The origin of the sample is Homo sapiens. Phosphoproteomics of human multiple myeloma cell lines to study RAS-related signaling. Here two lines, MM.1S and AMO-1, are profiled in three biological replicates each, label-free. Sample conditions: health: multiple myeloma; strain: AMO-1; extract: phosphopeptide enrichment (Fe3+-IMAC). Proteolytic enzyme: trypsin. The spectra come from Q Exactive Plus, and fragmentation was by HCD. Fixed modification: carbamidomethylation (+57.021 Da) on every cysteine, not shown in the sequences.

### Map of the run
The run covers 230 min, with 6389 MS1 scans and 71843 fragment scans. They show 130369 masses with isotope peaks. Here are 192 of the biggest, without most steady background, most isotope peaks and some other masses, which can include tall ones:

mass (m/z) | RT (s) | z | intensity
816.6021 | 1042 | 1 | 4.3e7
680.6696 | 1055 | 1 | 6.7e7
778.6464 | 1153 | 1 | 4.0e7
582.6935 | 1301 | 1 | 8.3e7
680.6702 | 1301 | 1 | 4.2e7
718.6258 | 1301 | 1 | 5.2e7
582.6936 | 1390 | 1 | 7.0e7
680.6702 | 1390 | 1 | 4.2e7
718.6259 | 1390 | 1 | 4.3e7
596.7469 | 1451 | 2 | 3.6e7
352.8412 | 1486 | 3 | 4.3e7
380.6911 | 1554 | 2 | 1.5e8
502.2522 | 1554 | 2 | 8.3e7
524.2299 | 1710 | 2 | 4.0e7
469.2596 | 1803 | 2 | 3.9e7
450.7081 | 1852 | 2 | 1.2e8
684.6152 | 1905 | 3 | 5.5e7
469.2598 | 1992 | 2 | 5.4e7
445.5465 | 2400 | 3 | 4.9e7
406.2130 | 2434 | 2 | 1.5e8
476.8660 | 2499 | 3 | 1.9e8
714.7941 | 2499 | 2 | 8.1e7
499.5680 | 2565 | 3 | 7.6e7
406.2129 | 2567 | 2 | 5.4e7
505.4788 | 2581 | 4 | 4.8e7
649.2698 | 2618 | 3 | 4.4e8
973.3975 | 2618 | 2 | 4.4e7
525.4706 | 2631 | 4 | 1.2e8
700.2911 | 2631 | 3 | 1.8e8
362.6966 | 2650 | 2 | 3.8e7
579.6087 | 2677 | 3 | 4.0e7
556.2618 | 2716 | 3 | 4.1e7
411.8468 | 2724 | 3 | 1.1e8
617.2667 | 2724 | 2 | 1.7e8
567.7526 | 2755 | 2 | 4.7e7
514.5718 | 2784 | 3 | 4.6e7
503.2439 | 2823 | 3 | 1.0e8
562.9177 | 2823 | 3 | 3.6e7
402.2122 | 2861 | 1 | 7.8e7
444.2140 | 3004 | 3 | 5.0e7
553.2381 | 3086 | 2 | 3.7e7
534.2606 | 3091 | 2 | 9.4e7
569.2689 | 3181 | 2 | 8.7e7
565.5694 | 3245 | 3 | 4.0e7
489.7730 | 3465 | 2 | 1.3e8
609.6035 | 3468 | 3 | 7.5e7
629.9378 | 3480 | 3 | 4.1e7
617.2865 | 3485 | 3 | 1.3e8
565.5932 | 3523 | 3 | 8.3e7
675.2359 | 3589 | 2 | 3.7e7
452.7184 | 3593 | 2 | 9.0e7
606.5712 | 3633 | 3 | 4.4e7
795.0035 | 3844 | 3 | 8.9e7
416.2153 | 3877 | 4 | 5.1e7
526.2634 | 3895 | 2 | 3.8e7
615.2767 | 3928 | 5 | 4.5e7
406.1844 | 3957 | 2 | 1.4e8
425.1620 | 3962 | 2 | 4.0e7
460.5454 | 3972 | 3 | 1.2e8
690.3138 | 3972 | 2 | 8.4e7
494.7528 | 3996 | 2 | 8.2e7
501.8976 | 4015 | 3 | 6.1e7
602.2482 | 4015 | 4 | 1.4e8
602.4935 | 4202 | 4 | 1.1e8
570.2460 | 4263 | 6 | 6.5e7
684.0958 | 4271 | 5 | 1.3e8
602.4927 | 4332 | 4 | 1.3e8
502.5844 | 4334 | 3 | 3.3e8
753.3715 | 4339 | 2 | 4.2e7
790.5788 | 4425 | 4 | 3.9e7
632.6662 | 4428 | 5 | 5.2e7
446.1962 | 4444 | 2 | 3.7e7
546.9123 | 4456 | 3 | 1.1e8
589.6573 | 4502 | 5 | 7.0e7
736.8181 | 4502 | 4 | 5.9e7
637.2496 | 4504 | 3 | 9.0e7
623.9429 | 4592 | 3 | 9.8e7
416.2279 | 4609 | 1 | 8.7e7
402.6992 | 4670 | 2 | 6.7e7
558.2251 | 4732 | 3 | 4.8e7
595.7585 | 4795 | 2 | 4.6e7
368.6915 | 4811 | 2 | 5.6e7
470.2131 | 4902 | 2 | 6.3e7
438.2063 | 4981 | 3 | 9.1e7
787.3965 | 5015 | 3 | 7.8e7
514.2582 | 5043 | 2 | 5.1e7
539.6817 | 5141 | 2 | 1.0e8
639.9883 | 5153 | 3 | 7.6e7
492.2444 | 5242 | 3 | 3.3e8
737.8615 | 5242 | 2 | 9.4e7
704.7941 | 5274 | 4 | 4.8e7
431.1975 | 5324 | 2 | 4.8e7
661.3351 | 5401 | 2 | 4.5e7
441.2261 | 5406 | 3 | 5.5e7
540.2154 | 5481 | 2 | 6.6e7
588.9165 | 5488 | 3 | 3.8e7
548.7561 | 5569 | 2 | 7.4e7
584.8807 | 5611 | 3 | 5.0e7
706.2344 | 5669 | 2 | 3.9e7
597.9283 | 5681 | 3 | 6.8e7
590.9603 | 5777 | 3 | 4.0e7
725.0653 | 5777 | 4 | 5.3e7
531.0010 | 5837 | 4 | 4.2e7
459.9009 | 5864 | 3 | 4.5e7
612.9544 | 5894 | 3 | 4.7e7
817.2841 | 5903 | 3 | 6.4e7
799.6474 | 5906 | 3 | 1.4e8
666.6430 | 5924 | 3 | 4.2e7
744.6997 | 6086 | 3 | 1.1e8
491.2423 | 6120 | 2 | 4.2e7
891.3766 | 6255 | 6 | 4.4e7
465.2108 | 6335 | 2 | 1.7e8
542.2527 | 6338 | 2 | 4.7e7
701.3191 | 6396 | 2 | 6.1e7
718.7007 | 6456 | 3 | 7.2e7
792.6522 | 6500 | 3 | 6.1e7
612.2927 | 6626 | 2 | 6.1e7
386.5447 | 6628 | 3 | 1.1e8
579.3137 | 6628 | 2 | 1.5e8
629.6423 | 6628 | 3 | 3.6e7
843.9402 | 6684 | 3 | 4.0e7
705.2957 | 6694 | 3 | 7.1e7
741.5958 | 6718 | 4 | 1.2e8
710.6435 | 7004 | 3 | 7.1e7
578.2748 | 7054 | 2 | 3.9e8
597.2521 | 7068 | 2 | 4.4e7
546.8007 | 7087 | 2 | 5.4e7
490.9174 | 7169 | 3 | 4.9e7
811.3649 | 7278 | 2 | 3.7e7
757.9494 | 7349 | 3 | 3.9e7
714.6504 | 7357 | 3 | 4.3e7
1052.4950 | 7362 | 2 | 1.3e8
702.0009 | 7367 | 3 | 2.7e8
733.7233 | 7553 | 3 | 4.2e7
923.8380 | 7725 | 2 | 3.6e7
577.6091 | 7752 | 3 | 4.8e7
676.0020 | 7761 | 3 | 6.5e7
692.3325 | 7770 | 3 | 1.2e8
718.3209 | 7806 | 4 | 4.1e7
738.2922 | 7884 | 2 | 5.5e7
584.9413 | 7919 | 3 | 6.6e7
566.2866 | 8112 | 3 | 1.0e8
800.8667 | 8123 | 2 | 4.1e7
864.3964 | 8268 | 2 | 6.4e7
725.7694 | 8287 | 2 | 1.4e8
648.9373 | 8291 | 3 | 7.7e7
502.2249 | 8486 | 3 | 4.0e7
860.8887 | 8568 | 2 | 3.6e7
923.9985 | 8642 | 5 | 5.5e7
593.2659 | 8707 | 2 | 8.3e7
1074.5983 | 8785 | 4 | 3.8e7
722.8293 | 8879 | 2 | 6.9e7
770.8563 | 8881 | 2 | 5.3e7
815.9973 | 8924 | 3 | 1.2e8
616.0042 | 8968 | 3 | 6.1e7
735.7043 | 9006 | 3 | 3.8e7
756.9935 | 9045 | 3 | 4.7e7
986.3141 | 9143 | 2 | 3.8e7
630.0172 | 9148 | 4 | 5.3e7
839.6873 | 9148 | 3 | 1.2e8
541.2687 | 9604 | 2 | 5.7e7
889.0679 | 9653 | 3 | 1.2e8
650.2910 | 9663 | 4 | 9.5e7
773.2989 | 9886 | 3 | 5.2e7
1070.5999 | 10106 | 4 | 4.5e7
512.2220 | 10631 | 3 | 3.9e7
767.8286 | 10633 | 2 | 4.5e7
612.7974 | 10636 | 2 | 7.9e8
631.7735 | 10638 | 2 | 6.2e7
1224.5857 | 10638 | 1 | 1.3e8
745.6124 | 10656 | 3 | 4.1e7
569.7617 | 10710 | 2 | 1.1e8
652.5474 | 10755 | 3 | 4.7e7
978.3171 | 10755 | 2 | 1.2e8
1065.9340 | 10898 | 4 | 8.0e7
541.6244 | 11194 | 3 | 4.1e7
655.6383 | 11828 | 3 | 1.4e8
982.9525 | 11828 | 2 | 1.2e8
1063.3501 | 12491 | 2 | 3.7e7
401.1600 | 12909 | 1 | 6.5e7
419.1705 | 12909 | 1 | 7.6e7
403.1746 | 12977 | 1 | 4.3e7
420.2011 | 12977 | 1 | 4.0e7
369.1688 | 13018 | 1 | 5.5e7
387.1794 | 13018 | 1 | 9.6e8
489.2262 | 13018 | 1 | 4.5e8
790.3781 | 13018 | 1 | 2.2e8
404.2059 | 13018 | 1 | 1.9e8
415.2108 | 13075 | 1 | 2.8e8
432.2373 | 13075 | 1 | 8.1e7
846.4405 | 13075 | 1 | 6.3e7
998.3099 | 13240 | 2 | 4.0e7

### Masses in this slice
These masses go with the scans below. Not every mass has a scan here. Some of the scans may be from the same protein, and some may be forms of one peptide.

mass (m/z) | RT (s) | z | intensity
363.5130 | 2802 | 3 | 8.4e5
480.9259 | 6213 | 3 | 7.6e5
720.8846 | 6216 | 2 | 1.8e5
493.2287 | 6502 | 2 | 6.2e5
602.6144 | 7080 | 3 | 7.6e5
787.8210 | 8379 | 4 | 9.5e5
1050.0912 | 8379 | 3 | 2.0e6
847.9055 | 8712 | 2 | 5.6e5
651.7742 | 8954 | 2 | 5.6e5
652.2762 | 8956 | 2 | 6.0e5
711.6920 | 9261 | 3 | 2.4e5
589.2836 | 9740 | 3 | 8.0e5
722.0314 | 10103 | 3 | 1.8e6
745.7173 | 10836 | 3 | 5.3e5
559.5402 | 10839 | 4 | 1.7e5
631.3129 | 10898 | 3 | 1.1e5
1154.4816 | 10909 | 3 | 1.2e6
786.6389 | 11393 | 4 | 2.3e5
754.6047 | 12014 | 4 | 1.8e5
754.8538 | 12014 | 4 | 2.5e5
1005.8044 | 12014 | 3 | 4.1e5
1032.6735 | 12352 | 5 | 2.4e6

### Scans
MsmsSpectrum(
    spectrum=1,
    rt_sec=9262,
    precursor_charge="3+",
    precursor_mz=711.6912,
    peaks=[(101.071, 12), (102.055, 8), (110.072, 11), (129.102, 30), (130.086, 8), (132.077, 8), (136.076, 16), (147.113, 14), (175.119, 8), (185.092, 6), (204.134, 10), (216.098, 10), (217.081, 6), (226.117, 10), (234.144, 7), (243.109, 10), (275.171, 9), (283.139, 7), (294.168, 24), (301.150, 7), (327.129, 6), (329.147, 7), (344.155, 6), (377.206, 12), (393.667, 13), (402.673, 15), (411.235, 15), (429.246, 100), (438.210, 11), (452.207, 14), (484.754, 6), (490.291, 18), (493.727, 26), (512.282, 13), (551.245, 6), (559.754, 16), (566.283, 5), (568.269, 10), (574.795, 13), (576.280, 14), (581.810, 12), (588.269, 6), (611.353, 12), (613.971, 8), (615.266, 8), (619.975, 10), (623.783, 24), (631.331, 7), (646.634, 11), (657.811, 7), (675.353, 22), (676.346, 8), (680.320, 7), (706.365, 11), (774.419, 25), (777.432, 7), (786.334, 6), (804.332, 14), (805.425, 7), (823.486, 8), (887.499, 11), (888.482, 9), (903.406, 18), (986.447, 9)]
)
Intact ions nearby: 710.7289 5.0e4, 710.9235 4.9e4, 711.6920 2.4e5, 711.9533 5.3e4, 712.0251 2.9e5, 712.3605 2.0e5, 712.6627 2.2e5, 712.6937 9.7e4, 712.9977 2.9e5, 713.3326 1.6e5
Hits:
* RHT(ph)LSEVTNQLVVM(ox)PGAGK (95%)
From: Serine/threonine-protein kinase SIK2 (SIK2, Q9H0K1)
Ions assigned: y1 147.113; y2 204.134; y3 275.171; y5 429.246; y6 576.280; y7 675.353; y8 774.419; y9 887.499; y17+++ 613.971; b2 294.168; b4 588.269; b6 804.332; b6++ 402.673; b7 903.406; b7++ 452.207; b9++ 559.754; b10++ 623.783; b11++ 680.320; y1-H2O 129.102; y1-NH3 130.086; y6-CH4SO 512.282; y7-CH4SO 611.353; b3-H3PO4 377.206; b4-H3PO4 490.291; b5-H2O++ 329.147; b6-H3PO4 706.365; b6-H2O 786.334; b6-H2O++ 393.667; b7-H3PO4 805.425; b8-H2O 986.447; b8-H2O++ 493.727; b9-NH3++ 551.245; b10-H3PO4++ 574.795; b10-NH3++ 615.266; b11-H3PO4++ 631.331; internal TN 216.098; internal SE 217.081; internal PGA 226.117; internal NQ 243.109; internal PGAG 283.139; internal TNQ 344.155; immonium Q 101.071; immonium E 102.055; immonium H 110.072

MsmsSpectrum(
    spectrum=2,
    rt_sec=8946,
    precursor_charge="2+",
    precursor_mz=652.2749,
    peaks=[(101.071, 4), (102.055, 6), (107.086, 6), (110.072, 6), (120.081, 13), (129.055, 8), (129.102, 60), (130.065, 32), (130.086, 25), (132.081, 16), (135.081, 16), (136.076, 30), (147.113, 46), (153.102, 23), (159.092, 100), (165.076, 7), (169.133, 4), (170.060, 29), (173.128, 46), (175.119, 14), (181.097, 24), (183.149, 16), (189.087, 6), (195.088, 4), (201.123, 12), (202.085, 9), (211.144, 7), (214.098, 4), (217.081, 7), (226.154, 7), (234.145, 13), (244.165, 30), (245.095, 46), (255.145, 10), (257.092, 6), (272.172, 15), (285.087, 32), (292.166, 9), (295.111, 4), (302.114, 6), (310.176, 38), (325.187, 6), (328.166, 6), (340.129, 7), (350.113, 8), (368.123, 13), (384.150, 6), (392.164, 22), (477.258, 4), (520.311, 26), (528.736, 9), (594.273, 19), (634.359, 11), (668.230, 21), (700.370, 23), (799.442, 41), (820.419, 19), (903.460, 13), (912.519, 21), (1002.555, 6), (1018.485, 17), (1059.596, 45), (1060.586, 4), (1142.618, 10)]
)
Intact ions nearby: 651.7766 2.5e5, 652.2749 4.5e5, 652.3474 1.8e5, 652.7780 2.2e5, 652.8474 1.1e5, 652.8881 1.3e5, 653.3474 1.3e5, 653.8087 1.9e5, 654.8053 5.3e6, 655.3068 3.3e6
Hits:
* WDT(ph)GENPIYK at M+1 (99%)
From: Integrin beta-1 (ITGB1, P05556)
Ions assigned: y1 147.113; y2 310.176; y4 520.311; y5 634.359; y7 820.419; b2 302.114; y1-H2O 129.102; y1-NH3 130.086; y2-H2O 292.166; y8-H3PO4 903.460; y9-H3PO4 1018.485; internal NPI 325.187; immonium E 102.055; immonium Y 136.076; immonium W 159.092

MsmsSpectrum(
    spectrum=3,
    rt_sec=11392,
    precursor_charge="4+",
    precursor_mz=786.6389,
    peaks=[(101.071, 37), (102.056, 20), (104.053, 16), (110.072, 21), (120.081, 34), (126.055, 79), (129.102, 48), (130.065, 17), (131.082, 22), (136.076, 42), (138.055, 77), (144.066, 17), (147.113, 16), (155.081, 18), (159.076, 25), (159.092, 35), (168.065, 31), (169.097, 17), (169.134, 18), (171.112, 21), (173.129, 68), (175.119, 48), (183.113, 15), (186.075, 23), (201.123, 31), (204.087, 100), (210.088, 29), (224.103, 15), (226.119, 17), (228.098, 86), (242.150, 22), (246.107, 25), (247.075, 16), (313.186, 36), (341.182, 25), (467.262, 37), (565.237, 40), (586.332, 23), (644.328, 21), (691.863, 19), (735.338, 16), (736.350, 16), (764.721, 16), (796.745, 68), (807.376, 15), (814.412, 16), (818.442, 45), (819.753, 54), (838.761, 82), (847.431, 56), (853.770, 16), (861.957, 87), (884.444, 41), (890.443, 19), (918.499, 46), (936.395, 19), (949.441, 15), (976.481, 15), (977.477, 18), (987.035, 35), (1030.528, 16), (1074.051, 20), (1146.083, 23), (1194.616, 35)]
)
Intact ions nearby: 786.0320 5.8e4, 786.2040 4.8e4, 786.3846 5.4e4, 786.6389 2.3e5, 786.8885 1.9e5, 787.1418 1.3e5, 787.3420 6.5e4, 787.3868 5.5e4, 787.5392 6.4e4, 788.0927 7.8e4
Hits:
* ASSLQTS(ph)PGSSSHLSPRPPLGSSLSPWWR at M+1 (70%)
* ASS(ph)LQTSPGSSSHLSPRPPLGSSLSPWWR at M+1 (10%)
* ASSLQT(ph)SPGSSSHLSPRPPLGSSLSPWWR at M+1 (10%)
Too few site-determining ions to place the modification firmly.
From: Lysine-specific demethylase 2B (KDM2B, Q8NHM5)
Ions assigned for the leading candidate: y1 175.119; y4 644.328; y12++ 691.863; y14++ 818.442; y15++ 861.957; y16++ 918.499; y17++ 987.035; y19++ 1074.051; y21++ 1146.083; y22++ 1194.616; y22+++ 796.745; b2 159.076; b3 246.107; b3-H2O 228.098; b4-H2O 341.182; a2 131.082; immonium Q 101.071; immonium H 110.072; immonium W 159.092

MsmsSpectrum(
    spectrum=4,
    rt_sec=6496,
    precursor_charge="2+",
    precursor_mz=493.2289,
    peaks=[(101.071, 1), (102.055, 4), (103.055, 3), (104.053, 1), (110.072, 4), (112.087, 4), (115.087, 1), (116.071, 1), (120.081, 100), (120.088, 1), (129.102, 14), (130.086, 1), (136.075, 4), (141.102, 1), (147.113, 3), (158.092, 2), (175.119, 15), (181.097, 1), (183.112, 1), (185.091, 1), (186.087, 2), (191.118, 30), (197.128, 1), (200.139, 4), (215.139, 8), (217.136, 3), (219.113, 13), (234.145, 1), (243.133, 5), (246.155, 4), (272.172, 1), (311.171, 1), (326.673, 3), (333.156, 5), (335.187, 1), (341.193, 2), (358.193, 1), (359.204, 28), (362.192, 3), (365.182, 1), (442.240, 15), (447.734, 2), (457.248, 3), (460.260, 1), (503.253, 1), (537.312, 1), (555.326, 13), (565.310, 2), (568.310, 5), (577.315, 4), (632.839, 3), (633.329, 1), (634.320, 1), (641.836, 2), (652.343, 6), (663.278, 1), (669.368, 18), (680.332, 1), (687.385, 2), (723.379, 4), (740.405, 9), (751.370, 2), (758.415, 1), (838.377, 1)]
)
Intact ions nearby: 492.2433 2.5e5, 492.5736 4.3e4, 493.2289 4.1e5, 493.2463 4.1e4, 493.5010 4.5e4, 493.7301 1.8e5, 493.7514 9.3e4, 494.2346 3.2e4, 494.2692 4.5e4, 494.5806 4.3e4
Hits:
* FANLT(ph)PSR (98%)
From: Protein transport protein Sec16A (SEC16A, O15027)
Ions assigned: y1 175.119; y3 359.204; y7 838.377; b2 219.113; b3 333.156; y1-NH3 158.092; y3-H2O 341.193; y4-H3PO4 442.240; y5-H3PO4 555.326; y6-H3PO4 669.368; y6-H3PO4++ 335.187; y7-H3PO4 740.405; a2 191.118; internal PS 185.091; internal AN 186.087; immonium R-NH3 112.087; immonium F 120.081

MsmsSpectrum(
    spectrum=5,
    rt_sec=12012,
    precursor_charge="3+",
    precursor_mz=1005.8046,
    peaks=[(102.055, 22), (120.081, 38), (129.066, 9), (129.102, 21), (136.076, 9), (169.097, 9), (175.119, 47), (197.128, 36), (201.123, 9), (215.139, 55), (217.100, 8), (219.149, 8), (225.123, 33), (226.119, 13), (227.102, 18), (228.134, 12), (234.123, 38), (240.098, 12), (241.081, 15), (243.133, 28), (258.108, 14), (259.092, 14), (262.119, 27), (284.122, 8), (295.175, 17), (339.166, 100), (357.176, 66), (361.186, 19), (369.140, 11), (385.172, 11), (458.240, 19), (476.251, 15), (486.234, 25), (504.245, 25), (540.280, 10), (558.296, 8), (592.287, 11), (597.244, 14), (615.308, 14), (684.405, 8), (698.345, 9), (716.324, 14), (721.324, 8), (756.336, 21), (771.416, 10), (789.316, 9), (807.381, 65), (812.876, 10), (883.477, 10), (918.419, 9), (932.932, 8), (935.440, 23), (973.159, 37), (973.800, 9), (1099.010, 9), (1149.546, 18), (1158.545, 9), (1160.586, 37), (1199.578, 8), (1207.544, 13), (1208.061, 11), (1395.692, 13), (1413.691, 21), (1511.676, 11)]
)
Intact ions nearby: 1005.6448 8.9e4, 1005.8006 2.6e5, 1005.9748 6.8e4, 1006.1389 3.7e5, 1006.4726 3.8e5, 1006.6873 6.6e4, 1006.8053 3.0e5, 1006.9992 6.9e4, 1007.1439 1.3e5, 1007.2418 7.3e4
Hits:
* ELNFVTDSVEQELPSS(ph)PKQPICFDR (98%)
From: Centrosomal protein of 76 kDa (CEP76, Q8TAP6)
Ions assigned: y1 175.119; y4 597.244; y6 807.381; y7 935.440; y9 1160.586; y12 1511.676; y12++ 756.336; y13++ 812.876; y18++ 1099.010; b2 243.133; b3 357.176; b4 504.245; y7-NH3 918.419; y10-H3PO4++ 615.308; y12-H3PO4 1413.691; b2-H2O 225.123; b3-H2O 339.166; b4-H2O 486.234; a1 102.055; a2 215.139; a4 476.251; internal VT 201.123; internal QP 226.119; internal LN 228.134; internal NF-CO 234.123; internal EQ-H2O 240.098; internal EQ 258.108; internal NF 262.119; internal NFV 361.186; immonium F 120.081

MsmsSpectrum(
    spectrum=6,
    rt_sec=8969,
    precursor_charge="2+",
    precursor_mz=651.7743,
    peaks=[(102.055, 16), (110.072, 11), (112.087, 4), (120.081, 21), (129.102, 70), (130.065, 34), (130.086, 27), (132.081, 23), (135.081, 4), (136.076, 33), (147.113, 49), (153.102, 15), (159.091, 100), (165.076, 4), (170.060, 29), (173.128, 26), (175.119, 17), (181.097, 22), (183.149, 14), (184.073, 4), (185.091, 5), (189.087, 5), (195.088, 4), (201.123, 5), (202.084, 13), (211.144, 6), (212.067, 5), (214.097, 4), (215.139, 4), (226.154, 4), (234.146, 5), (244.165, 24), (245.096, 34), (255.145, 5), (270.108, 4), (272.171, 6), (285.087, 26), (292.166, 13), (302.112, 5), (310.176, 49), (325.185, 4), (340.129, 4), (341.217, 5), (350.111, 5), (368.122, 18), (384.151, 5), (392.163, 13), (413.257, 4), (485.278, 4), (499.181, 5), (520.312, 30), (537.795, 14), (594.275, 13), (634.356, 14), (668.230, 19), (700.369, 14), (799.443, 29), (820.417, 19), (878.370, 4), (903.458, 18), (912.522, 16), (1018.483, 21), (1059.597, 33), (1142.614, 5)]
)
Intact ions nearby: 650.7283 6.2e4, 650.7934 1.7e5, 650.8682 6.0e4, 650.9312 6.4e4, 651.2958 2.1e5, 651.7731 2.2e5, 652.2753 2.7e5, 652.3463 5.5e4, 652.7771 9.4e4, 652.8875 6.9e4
Hits:
* WDT(ph)GENPIYK (99%)
From: Integrin beta-1 (ITGB1, P05556)
Ions assigned: y1 147.113; y2 310.176; y4 520.312; y5 634.356; y7 820.417; b2 302.112; y1-H2O 129.102; y1-NH3 130.086; y2-H2O 292.166; y8-H3PO4 903.458; y9-H3PO4 1018.483; internal NPI 325.185; immonium E 102.055; immonium Y 136.076; immonium W 159.091
Likely interfering peptide: PM(ox)FIVNTNVPR [z=2] - y1 175.119; b2 245.096; y2 272.171; b3 392.163; y6 700.369; y7 799.443; y8 912.522; y9 1059.597

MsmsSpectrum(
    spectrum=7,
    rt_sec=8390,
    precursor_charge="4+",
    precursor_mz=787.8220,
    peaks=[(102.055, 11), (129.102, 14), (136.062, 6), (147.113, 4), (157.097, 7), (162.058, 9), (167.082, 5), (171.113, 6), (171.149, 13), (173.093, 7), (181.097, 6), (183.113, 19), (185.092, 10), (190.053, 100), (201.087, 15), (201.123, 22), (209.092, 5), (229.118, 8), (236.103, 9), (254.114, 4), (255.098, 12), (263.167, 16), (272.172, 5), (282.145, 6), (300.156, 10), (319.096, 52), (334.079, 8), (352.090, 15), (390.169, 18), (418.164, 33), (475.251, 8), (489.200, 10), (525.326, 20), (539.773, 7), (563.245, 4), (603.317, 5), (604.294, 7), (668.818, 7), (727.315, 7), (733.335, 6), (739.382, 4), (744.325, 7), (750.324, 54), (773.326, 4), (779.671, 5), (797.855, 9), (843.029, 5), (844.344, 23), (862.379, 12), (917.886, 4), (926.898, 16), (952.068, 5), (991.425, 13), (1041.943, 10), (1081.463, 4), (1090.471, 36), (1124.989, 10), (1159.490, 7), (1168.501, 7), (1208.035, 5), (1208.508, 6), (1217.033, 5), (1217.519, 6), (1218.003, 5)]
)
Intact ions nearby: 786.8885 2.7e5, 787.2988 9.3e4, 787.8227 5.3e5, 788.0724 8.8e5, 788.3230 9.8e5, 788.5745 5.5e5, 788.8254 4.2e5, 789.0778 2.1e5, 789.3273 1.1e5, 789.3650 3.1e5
Hits:
* (ac)-M(ox)EVAEPSS(ph)PTEEEEEEEEHSAEPRPR (90%)
* (ac)-M(ox)EVAEPS(ph)SPTEEEEEEEEHSAEPRPR (5%)
Too few site-determining ions to place the modification firmly.
From: BRISC and BRCA1-A complex member 1 (BABAM1, Q9NWV8)
Ions assigned for the leading candidate: y2 272.172; y4 525.326; y4++ 263.167; y8++ 475.251; y9++ 539.773; y10++ 604.294; y11++ 668.818; y12++ 733.335; y13++ 797.855; y14++ 862.379; y15++ 926.898; y16++ 991.425; y17++ 1041.943; y18++ 1090.471; y18+++ 727.315; y21+++ 844.344; b1 190.053; b2 319.096; b3 418.164; b4 489.200; y15-H2O++ 917.886; y18-H2O++ 1081.463; y19-H3PO4++ 1124.989; y20-H3PO4++ 1168.501; y21-H3PO4++ 1217.033; b2-CH4SO 255.098; a1 162.058; a3 390.169; internal PS-CO 157.097; internal PS-H2O 167.082; internal VA 171.113; internal AE-CO 173.093; internal PS 185.092; internal AE 201.087; internal EV-CO 201.123; internal EV 229.118; internal EVA-H2O 282.145; internal EVA 300.156; internal PSS(ph)-H2O 334.079; internal PSS(ph) 352.090; immonium E 102.055

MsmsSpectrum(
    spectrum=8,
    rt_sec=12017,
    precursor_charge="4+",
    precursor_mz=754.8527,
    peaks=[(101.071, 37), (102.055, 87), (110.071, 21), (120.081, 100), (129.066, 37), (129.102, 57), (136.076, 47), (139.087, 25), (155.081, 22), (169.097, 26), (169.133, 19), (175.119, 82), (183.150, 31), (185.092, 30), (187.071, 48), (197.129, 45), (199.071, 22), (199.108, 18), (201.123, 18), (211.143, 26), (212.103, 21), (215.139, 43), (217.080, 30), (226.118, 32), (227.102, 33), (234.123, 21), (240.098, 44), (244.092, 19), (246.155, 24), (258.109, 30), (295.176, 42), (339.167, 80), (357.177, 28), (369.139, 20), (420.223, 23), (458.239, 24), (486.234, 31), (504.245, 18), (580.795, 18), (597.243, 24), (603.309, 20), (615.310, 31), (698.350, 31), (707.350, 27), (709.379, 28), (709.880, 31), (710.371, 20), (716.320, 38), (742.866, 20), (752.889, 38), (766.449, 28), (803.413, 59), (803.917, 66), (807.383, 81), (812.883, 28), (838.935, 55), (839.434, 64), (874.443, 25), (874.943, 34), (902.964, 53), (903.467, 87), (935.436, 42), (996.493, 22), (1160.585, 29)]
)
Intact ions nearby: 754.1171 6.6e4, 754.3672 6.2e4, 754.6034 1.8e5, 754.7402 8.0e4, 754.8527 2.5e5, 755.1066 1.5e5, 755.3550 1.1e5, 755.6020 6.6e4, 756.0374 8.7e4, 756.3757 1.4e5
Hits:
* ELNFVTDSVEQELPSS(ph)PKQPICFDR at M+1 (85%)
* ELNFVTDSVEQELPS(ph)SPKQPICFDR at M+1 (5%)
Too few site-determining ions to place the modification firmly.
From: Centrosomal protein of 76 kDa (CEP76, Q8TAP6)
Ions assigned for the leading candidate: y1 175.119; y4 597.243; y6 807.383; y7 935.436; y9 1160.585; y9++ 580.795; y13++ 812.883; b3 357.177; b4 504.245; b5 603.309; y10-H3PO4++ 615.310; y12-H3PO4++ 707.350; b3-H2O 339.167; b4-H2O 486.234; a1 102.055; a2 215.139; immonium Q 101.071; immonium F 120.081

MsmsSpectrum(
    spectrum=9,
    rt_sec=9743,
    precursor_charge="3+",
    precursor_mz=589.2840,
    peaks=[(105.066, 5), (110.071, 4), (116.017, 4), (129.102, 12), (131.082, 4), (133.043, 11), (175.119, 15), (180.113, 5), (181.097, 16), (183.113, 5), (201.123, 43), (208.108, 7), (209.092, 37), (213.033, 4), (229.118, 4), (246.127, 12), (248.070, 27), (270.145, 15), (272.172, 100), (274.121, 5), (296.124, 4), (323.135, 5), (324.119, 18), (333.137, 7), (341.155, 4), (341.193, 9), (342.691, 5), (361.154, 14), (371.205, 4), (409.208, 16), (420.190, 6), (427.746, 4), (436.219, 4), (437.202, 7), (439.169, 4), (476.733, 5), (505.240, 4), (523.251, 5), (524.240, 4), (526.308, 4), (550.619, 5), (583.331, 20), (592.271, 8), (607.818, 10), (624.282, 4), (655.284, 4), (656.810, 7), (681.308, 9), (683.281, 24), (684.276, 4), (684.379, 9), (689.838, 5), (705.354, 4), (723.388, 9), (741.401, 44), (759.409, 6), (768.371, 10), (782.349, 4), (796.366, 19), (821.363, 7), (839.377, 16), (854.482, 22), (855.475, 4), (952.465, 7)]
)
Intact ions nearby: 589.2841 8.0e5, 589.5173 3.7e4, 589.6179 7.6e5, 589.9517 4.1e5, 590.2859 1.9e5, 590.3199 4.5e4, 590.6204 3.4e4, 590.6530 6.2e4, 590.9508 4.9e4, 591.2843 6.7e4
Hits:
* QPDISCILGTGGKS(ph)PR (99%)
From: Nuclear pore complex protein Nup107 (NUP107, P57740)
Ions assigned: y1 175.119; y2 272.172; y3 439.169; y5 624.282; y6 681.308; y6++ 341.155; y7 782.349; y8 839.377; y8++ 420.190; y9 952.465; y9++ 476.733; y12++ 656.810; b15++ 796.366; y3-H3PO4 341.193; y5-H3PO4 526.308; y6-H3PO4 583.331; y7-H3PO4 684.379; y7-H3PO4++ 342.691; y8-H3PO4 741.401; y8-H2O 821.363; y8-H3PO4++ 371.205; y9-H3PO4 854.482; y9-H3PO4++ 427.746; y12-H3PO4++ 607.818; b2-H2O 208.108; b2-NH3 209.092; b3-H2O 323.135; b3-NH3 324.119; b4-H2O 436.219; b4-NH3 437.202; b5-H2O 523.251; b5-NH3 524.240; b6-H2O 683.281; b6-NH3 684.276; internal IS-H2O 183.113; internal IS 201.123; internal DI 229.118; internal CI-CO 246.127; internal SC 248.070; internal CI 274.121; internal ISC 361.154; immonium C(cam) 133.043

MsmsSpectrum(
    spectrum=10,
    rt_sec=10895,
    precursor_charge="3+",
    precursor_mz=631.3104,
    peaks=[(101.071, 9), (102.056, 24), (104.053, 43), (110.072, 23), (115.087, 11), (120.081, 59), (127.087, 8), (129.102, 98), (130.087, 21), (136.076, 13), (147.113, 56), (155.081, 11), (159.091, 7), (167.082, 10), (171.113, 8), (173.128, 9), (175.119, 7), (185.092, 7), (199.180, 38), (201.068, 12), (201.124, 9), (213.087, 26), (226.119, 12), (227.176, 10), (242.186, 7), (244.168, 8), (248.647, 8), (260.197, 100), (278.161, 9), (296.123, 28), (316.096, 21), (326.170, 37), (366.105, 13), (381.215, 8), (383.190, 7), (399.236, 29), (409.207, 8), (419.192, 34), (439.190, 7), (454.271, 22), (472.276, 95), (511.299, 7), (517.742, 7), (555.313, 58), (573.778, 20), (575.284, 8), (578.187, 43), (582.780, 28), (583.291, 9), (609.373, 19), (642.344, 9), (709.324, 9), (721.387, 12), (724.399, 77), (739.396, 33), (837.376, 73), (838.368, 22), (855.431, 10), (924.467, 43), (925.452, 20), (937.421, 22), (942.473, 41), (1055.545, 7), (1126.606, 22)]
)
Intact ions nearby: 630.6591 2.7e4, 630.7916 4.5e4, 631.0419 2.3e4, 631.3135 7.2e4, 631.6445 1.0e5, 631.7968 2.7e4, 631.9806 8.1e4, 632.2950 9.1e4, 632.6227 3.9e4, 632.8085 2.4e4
Hits:
* KAAAGPLDMSLPST(ph)PDIK (95%)
From: Cyclic AMP-dependent transcription factor ATF-7 (ATF7, P17544)
Ions assigned: y1 147.113; y2 260.197; y4 472.276; y7 837.376; y7++ 419.192; b5 399.236; b6++ 248.647; b7 609.373; b8 724.399; b9 855.431; b10 942.473; b11 1055.545; y1-H2O 129.102; y1-NH3 130.087; y2-H2O 242.186; y4-H2O 454.271; y5-H3PO4 555.313; y5-H3PO4++ 278.161; y6-H3PO4 642.344; y7-H3PO4 739.396; b3-H2O++ 127.087; b10-H2O 924.467; b10-NH3 925.452; internal GP 155.081; internal PS-H2O 167.082; internal SL-CO 173.128; internal PS 185.092; internal SL 201.124; internal PD 213.087; internal AGP 226.119; internal PLD 326.170; internal PST(ph) 366.105; internal GPLD 383.190; internal PST(ph)PD 578.187; immonium M 104.053

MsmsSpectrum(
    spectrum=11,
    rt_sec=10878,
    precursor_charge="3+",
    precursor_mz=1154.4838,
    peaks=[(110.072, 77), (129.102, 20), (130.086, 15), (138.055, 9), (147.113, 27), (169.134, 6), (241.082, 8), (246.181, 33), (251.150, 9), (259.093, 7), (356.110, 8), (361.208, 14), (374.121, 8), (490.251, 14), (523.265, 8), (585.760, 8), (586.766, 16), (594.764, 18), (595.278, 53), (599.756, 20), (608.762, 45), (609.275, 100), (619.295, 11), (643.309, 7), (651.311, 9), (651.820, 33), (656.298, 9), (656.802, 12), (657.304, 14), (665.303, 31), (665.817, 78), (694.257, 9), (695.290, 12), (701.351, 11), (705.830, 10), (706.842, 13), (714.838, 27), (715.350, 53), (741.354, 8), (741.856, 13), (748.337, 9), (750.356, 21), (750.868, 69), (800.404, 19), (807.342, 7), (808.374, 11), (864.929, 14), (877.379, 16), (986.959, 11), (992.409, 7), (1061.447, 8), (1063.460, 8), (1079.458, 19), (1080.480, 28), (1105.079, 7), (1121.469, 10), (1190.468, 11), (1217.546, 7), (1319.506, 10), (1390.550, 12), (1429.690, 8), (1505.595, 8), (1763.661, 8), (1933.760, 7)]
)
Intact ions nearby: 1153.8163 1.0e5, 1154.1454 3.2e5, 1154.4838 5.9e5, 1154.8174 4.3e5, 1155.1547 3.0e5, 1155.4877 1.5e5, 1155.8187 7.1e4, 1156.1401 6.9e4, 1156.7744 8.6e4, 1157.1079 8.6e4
Hits: unknown

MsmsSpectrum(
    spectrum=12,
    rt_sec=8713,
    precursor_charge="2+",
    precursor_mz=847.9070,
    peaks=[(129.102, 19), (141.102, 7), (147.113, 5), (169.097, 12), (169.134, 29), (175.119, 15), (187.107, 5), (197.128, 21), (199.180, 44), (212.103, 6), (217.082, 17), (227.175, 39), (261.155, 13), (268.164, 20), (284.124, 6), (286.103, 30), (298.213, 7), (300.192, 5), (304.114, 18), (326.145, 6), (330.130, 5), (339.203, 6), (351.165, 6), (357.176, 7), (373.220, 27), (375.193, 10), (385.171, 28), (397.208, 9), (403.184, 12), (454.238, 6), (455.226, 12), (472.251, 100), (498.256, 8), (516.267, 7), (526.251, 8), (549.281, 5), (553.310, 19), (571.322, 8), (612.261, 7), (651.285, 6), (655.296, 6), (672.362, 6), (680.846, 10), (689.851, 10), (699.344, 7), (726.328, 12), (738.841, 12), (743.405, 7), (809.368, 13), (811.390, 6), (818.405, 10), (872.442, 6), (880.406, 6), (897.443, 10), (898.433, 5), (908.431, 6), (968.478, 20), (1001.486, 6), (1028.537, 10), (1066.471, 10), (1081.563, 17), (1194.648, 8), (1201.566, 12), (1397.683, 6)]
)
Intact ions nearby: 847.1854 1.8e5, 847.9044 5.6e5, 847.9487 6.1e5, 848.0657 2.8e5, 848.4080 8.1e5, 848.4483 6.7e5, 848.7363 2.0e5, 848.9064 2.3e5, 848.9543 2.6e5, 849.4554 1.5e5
Hits:
* TDSVIIADQTPT(ph)PTR (70%)
* TDSVIIADQT(ph)PTPTR (25%)
Too few site-determining ions to place the modification firmly.
From: Cyclic AMP-dependent transcription factor ATF-7 (ATF7, P17544)
Ions assigned for the leading candidate: y1 175.119; y3 373.220; y5 651.285; b2 217.082; b3 304.114; b4 403.184; b5 516.267; y5-H3PO4 553.310; y8-H3PO4 897.443; y9-H3PO4 968.478; y10-H3PO4 1081.563; y11-H3PO4 1194.648; b3-H2O 286.103; b4-H2O 385.171; b5-H2O 498.256; internal IIA 298.213; internal SVI 300.192

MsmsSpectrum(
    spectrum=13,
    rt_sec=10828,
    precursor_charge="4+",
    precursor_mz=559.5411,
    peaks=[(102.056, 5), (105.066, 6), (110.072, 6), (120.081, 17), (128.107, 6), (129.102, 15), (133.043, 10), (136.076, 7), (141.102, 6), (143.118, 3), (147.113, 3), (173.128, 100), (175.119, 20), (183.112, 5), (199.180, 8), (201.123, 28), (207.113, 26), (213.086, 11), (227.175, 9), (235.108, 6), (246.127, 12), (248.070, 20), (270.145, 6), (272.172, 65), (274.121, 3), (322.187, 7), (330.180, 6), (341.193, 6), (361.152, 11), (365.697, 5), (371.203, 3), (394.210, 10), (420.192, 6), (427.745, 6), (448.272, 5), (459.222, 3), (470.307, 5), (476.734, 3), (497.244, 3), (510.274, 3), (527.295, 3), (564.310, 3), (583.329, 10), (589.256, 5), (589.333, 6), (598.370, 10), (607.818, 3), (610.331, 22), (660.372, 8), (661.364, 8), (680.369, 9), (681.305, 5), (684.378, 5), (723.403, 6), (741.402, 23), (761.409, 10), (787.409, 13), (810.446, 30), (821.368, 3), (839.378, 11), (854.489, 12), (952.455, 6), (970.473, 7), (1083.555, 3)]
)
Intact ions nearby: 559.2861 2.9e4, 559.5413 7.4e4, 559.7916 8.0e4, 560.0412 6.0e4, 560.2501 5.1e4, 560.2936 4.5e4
Against scan 9, this peptide measures about 469.31 Da heavier. The peaks in common include that scan's y1, y2, y6, y8, y8++, y9 and y9++.
Hits:
* SLLRQPDISCILGTGGKS(ph)PR (99%)
From: Nuclear pore complex protein Nup107 (NUP107, P57740)
Ions assigned: y1 175.119; y2 272.172; y6 681.305; y8 839.378; y8++ 420.192; y9 952.455; y9++ 476.734; b2 201.123; b4 470.307; b5 598.370; b7 810.446; y3-H3PO4 341.193; y6-H3PO4 583.329; y7-H3PO4 684.378; y8-H3PO4 741.402; y8-H2O 821.368; y8-H3PO4++ 371.203; y9-H3PO4 854.489; y9-H3PO4++ 427.745; y12-H3PO4++ 607.818; b2-H2O 183.112; a2 173.128; internal LL-CO 199.180; internal PD 213.086; internal LL 227.175; internal CI-CO 246.127; internal SC 248.070; internal CI 274.121; internal ISC 361.152; internal RQPD 497.244; immonium C(cam) 133.043

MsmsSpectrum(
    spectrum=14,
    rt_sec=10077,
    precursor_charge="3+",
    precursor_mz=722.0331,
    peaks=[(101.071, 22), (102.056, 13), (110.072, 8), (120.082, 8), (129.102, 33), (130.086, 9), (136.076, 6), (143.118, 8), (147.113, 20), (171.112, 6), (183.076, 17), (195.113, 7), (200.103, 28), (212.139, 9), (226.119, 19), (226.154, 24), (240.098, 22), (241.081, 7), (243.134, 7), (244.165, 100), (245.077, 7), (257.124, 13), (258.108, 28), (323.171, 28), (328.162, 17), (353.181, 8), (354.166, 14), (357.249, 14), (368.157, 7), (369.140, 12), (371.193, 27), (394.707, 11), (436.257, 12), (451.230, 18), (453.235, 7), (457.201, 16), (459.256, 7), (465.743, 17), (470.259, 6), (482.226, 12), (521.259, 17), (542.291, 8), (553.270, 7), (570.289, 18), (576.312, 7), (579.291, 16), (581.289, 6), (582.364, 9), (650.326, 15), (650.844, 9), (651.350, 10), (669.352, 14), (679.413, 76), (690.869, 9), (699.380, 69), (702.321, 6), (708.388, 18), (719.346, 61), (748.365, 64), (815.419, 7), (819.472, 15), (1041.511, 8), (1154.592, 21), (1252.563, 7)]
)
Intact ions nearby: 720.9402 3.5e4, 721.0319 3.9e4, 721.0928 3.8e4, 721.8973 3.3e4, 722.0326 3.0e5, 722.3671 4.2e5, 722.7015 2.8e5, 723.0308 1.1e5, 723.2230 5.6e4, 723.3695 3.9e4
Hits:
* AQQELVPPQQQAS(ph)PPQLPK (99%)
From: Protein transport protein Sec16A (SEC16A, O15027)
Ions assigned: y1 147.113; y2 244.165; y3 357.249; y5 582.364; y6 679.413; y13++ 748.365; b2 200.103; b3 328.162; b4 457.201; b5 570.289; b6 669.352; y1-H2O 129.102; y1-NH3 130.086; y2-H2O 226.154; y8-H3PO4 819.472; y13-H3PO4++ 699.380; b2-NH3 183.076; b6-H2O 651.350; a5 542.291; internal PP 195.113; internal PQ 226.119; internal QE-H2O 240.098; internal EL 243.134; internal QQ 257.124; internal QE 258.108; internal PPQ 323.171; internal QEL-H2O 353.181; internal QEL 371.193; internal PPQL 436.257; internal PPQQ 451.230; internal QELV 470.259; internal PQQQA 553.270; internal PPQQQ 579.291; internal PPQQQA 650.326; immonium Q 101.071; immonium E 102.056

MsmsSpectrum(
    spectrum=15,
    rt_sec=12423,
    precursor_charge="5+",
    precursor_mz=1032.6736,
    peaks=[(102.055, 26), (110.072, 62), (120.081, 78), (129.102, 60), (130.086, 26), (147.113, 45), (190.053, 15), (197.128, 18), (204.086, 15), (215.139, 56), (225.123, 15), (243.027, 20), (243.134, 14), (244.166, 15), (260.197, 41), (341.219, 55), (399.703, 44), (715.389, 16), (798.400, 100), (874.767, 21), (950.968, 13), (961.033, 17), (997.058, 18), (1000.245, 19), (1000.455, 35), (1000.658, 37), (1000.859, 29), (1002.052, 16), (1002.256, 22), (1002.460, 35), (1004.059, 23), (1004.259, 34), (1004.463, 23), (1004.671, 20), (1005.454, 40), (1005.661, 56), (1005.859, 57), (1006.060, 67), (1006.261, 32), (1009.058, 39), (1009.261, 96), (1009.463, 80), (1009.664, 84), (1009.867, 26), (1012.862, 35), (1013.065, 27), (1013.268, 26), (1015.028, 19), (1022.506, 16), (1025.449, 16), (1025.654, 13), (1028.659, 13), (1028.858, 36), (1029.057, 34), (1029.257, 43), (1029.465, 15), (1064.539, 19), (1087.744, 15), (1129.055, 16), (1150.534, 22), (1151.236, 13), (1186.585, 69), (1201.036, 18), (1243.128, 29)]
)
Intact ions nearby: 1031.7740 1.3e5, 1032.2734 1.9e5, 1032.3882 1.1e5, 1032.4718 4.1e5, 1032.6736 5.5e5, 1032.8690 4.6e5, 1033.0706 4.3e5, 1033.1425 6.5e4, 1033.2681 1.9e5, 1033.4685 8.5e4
Hits: not identified

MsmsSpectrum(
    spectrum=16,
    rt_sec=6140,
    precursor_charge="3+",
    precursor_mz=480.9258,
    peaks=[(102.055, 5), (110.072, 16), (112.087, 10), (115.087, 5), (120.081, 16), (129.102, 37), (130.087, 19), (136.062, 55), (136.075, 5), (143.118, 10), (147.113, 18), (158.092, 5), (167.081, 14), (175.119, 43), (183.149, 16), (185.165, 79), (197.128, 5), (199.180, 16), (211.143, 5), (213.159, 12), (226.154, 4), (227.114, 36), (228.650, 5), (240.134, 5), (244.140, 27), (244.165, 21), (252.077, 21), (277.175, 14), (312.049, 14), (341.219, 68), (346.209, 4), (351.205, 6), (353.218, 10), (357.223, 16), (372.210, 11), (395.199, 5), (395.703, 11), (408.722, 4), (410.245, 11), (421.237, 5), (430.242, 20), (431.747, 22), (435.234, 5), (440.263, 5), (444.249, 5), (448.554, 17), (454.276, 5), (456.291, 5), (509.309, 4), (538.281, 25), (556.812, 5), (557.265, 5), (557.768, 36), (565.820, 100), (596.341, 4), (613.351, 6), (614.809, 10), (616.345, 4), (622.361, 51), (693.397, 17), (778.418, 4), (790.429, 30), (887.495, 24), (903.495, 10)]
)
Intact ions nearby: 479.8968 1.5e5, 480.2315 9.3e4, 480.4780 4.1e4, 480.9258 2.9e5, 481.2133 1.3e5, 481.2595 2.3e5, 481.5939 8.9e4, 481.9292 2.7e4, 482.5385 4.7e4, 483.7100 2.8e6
Hits:
* VISRPPPSVS(ph)PPK (95%)
* VISRPPPS(ph)VSPPK (5%)
Too few site-determining ions to place the modification firmly.
From: Lysine-specific demethylase 2B (KDM2B, Q8NHM5)
Ions assigned for the leading candidate: y1 147.113; y2 244.165; y3 341.219; y11++ 614.809; b2 213.159; b4 456.291; b4++ 228.650; b5++ 277.175; y1-H2O 129.102; y1-NH3 130.087; y2-H2O 226.154; y4-H3PO4 410.245; y5-H3PO4 509.309; y6-H3PO4 596.341; y7-H3PO4 693.397; y9-H3PO4 887.495; y9-H3PO4++ 444.249; y11-H3PO4++ 565.820; y12-H3PO4++ 622.361; a2 185.165; internal SR 244.140; internal ISR 357.223; internal ISRP 454.276; immonium R-NH3 112.087

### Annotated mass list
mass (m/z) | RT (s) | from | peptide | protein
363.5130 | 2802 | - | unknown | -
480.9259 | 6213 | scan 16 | VISRPPPSVS(ph)PPK (site uncertain) | KDM2B
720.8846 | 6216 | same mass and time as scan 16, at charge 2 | VISRPPPSVS(ph)PPK (site uncertain) | KDM2B
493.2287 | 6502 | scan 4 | FANLT(ph)PSR | SEC16A
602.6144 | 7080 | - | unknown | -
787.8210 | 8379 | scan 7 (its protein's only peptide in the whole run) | (ac)-M(ox)EVAEPSS(ph)PTEEEEEEEEHSAEPRPR (site uncertain) | BABAM1 (rests on one peptide)
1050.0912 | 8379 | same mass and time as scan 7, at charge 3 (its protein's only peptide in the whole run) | (ac)-M(ox)EVAEPSS(ph)PTEEEEEEEEHSAEPRPR (site uncertain) | BABAM1 (rests on one peptide)
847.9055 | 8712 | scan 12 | TDSVIIADQTPT(ph)PTR (site uncertain) | ATF7
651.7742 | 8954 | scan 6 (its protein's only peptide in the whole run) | WDT(ph)GENPIYK | ITGB1 (rests on one peptide)
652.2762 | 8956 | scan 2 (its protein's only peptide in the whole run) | WDT(ph)GENPIYK at M+1 | ITGB1 (rests on one peptide)
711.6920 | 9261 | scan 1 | RHT(ph)LSEVTNQLVVM(ox)PGAGK | SIK2
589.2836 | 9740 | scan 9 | QPDISCILGTGGKS(ph)PR | NUP107
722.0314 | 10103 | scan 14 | AQQELVPPQQQAS(ph)PPQLPK | SEC16A
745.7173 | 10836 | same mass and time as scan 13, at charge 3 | SLLRQPDISCILGTGGKS(ph)PR | NUP107
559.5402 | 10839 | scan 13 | SLLRQPDISCILGTGGKS(ph)PR | NUP107
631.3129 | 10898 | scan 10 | KAAAGPLDMSLPST(ph)PDIK | ATF7
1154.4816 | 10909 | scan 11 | unknown | -
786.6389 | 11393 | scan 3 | ASSLQTS(ph)PGSSSHLSPRPPLGSSLSPWWR at M+1 (site uncertain) | KDM2B
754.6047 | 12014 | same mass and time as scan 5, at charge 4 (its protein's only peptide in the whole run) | ELNFVTDSVEQELPSS(ph)PKQPICFDR | CEP76 (rests on one peptide)
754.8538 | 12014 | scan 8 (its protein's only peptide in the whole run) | ELNFVTDSVEQELPSS(ph)PKQPICFDR at M+1 (site uncertain) | CEP76 (rests on one peptide)
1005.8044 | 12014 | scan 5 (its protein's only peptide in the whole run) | ELNFVTDSVEQELPSS(ph)PKQPICFDR | CEP76 (rests on one peptide)
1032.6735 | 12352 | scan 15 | unknown | -

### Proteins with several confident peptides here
- Scans 3 and 16: 2 peptides of Lysine-specific demethylase 2B (KDM2B, Q8NHM5). These scans cover residues 818-846 and 1022-1034 of its 1336 residues.
- Scans 4 and 14: 2 peptides of Protein transport protein Sec16A (SEC16A, O15027). These scans cover residues 1057-1075 and 2050-2057 of its 2357 residues.
- Scans 9 and 13: 2 peptides of Nuclear pore complex protein Nup107 (NUP107, P57740). These scans cover residues 69-88 of its 925 residues.
- Scans 10 and 12: 2 peptides of Cyclic AMP-dependent transcription factor ATF-7 (ATF7, P17544). These scans cover residues 42-56 and 88-105 of its 483 residues.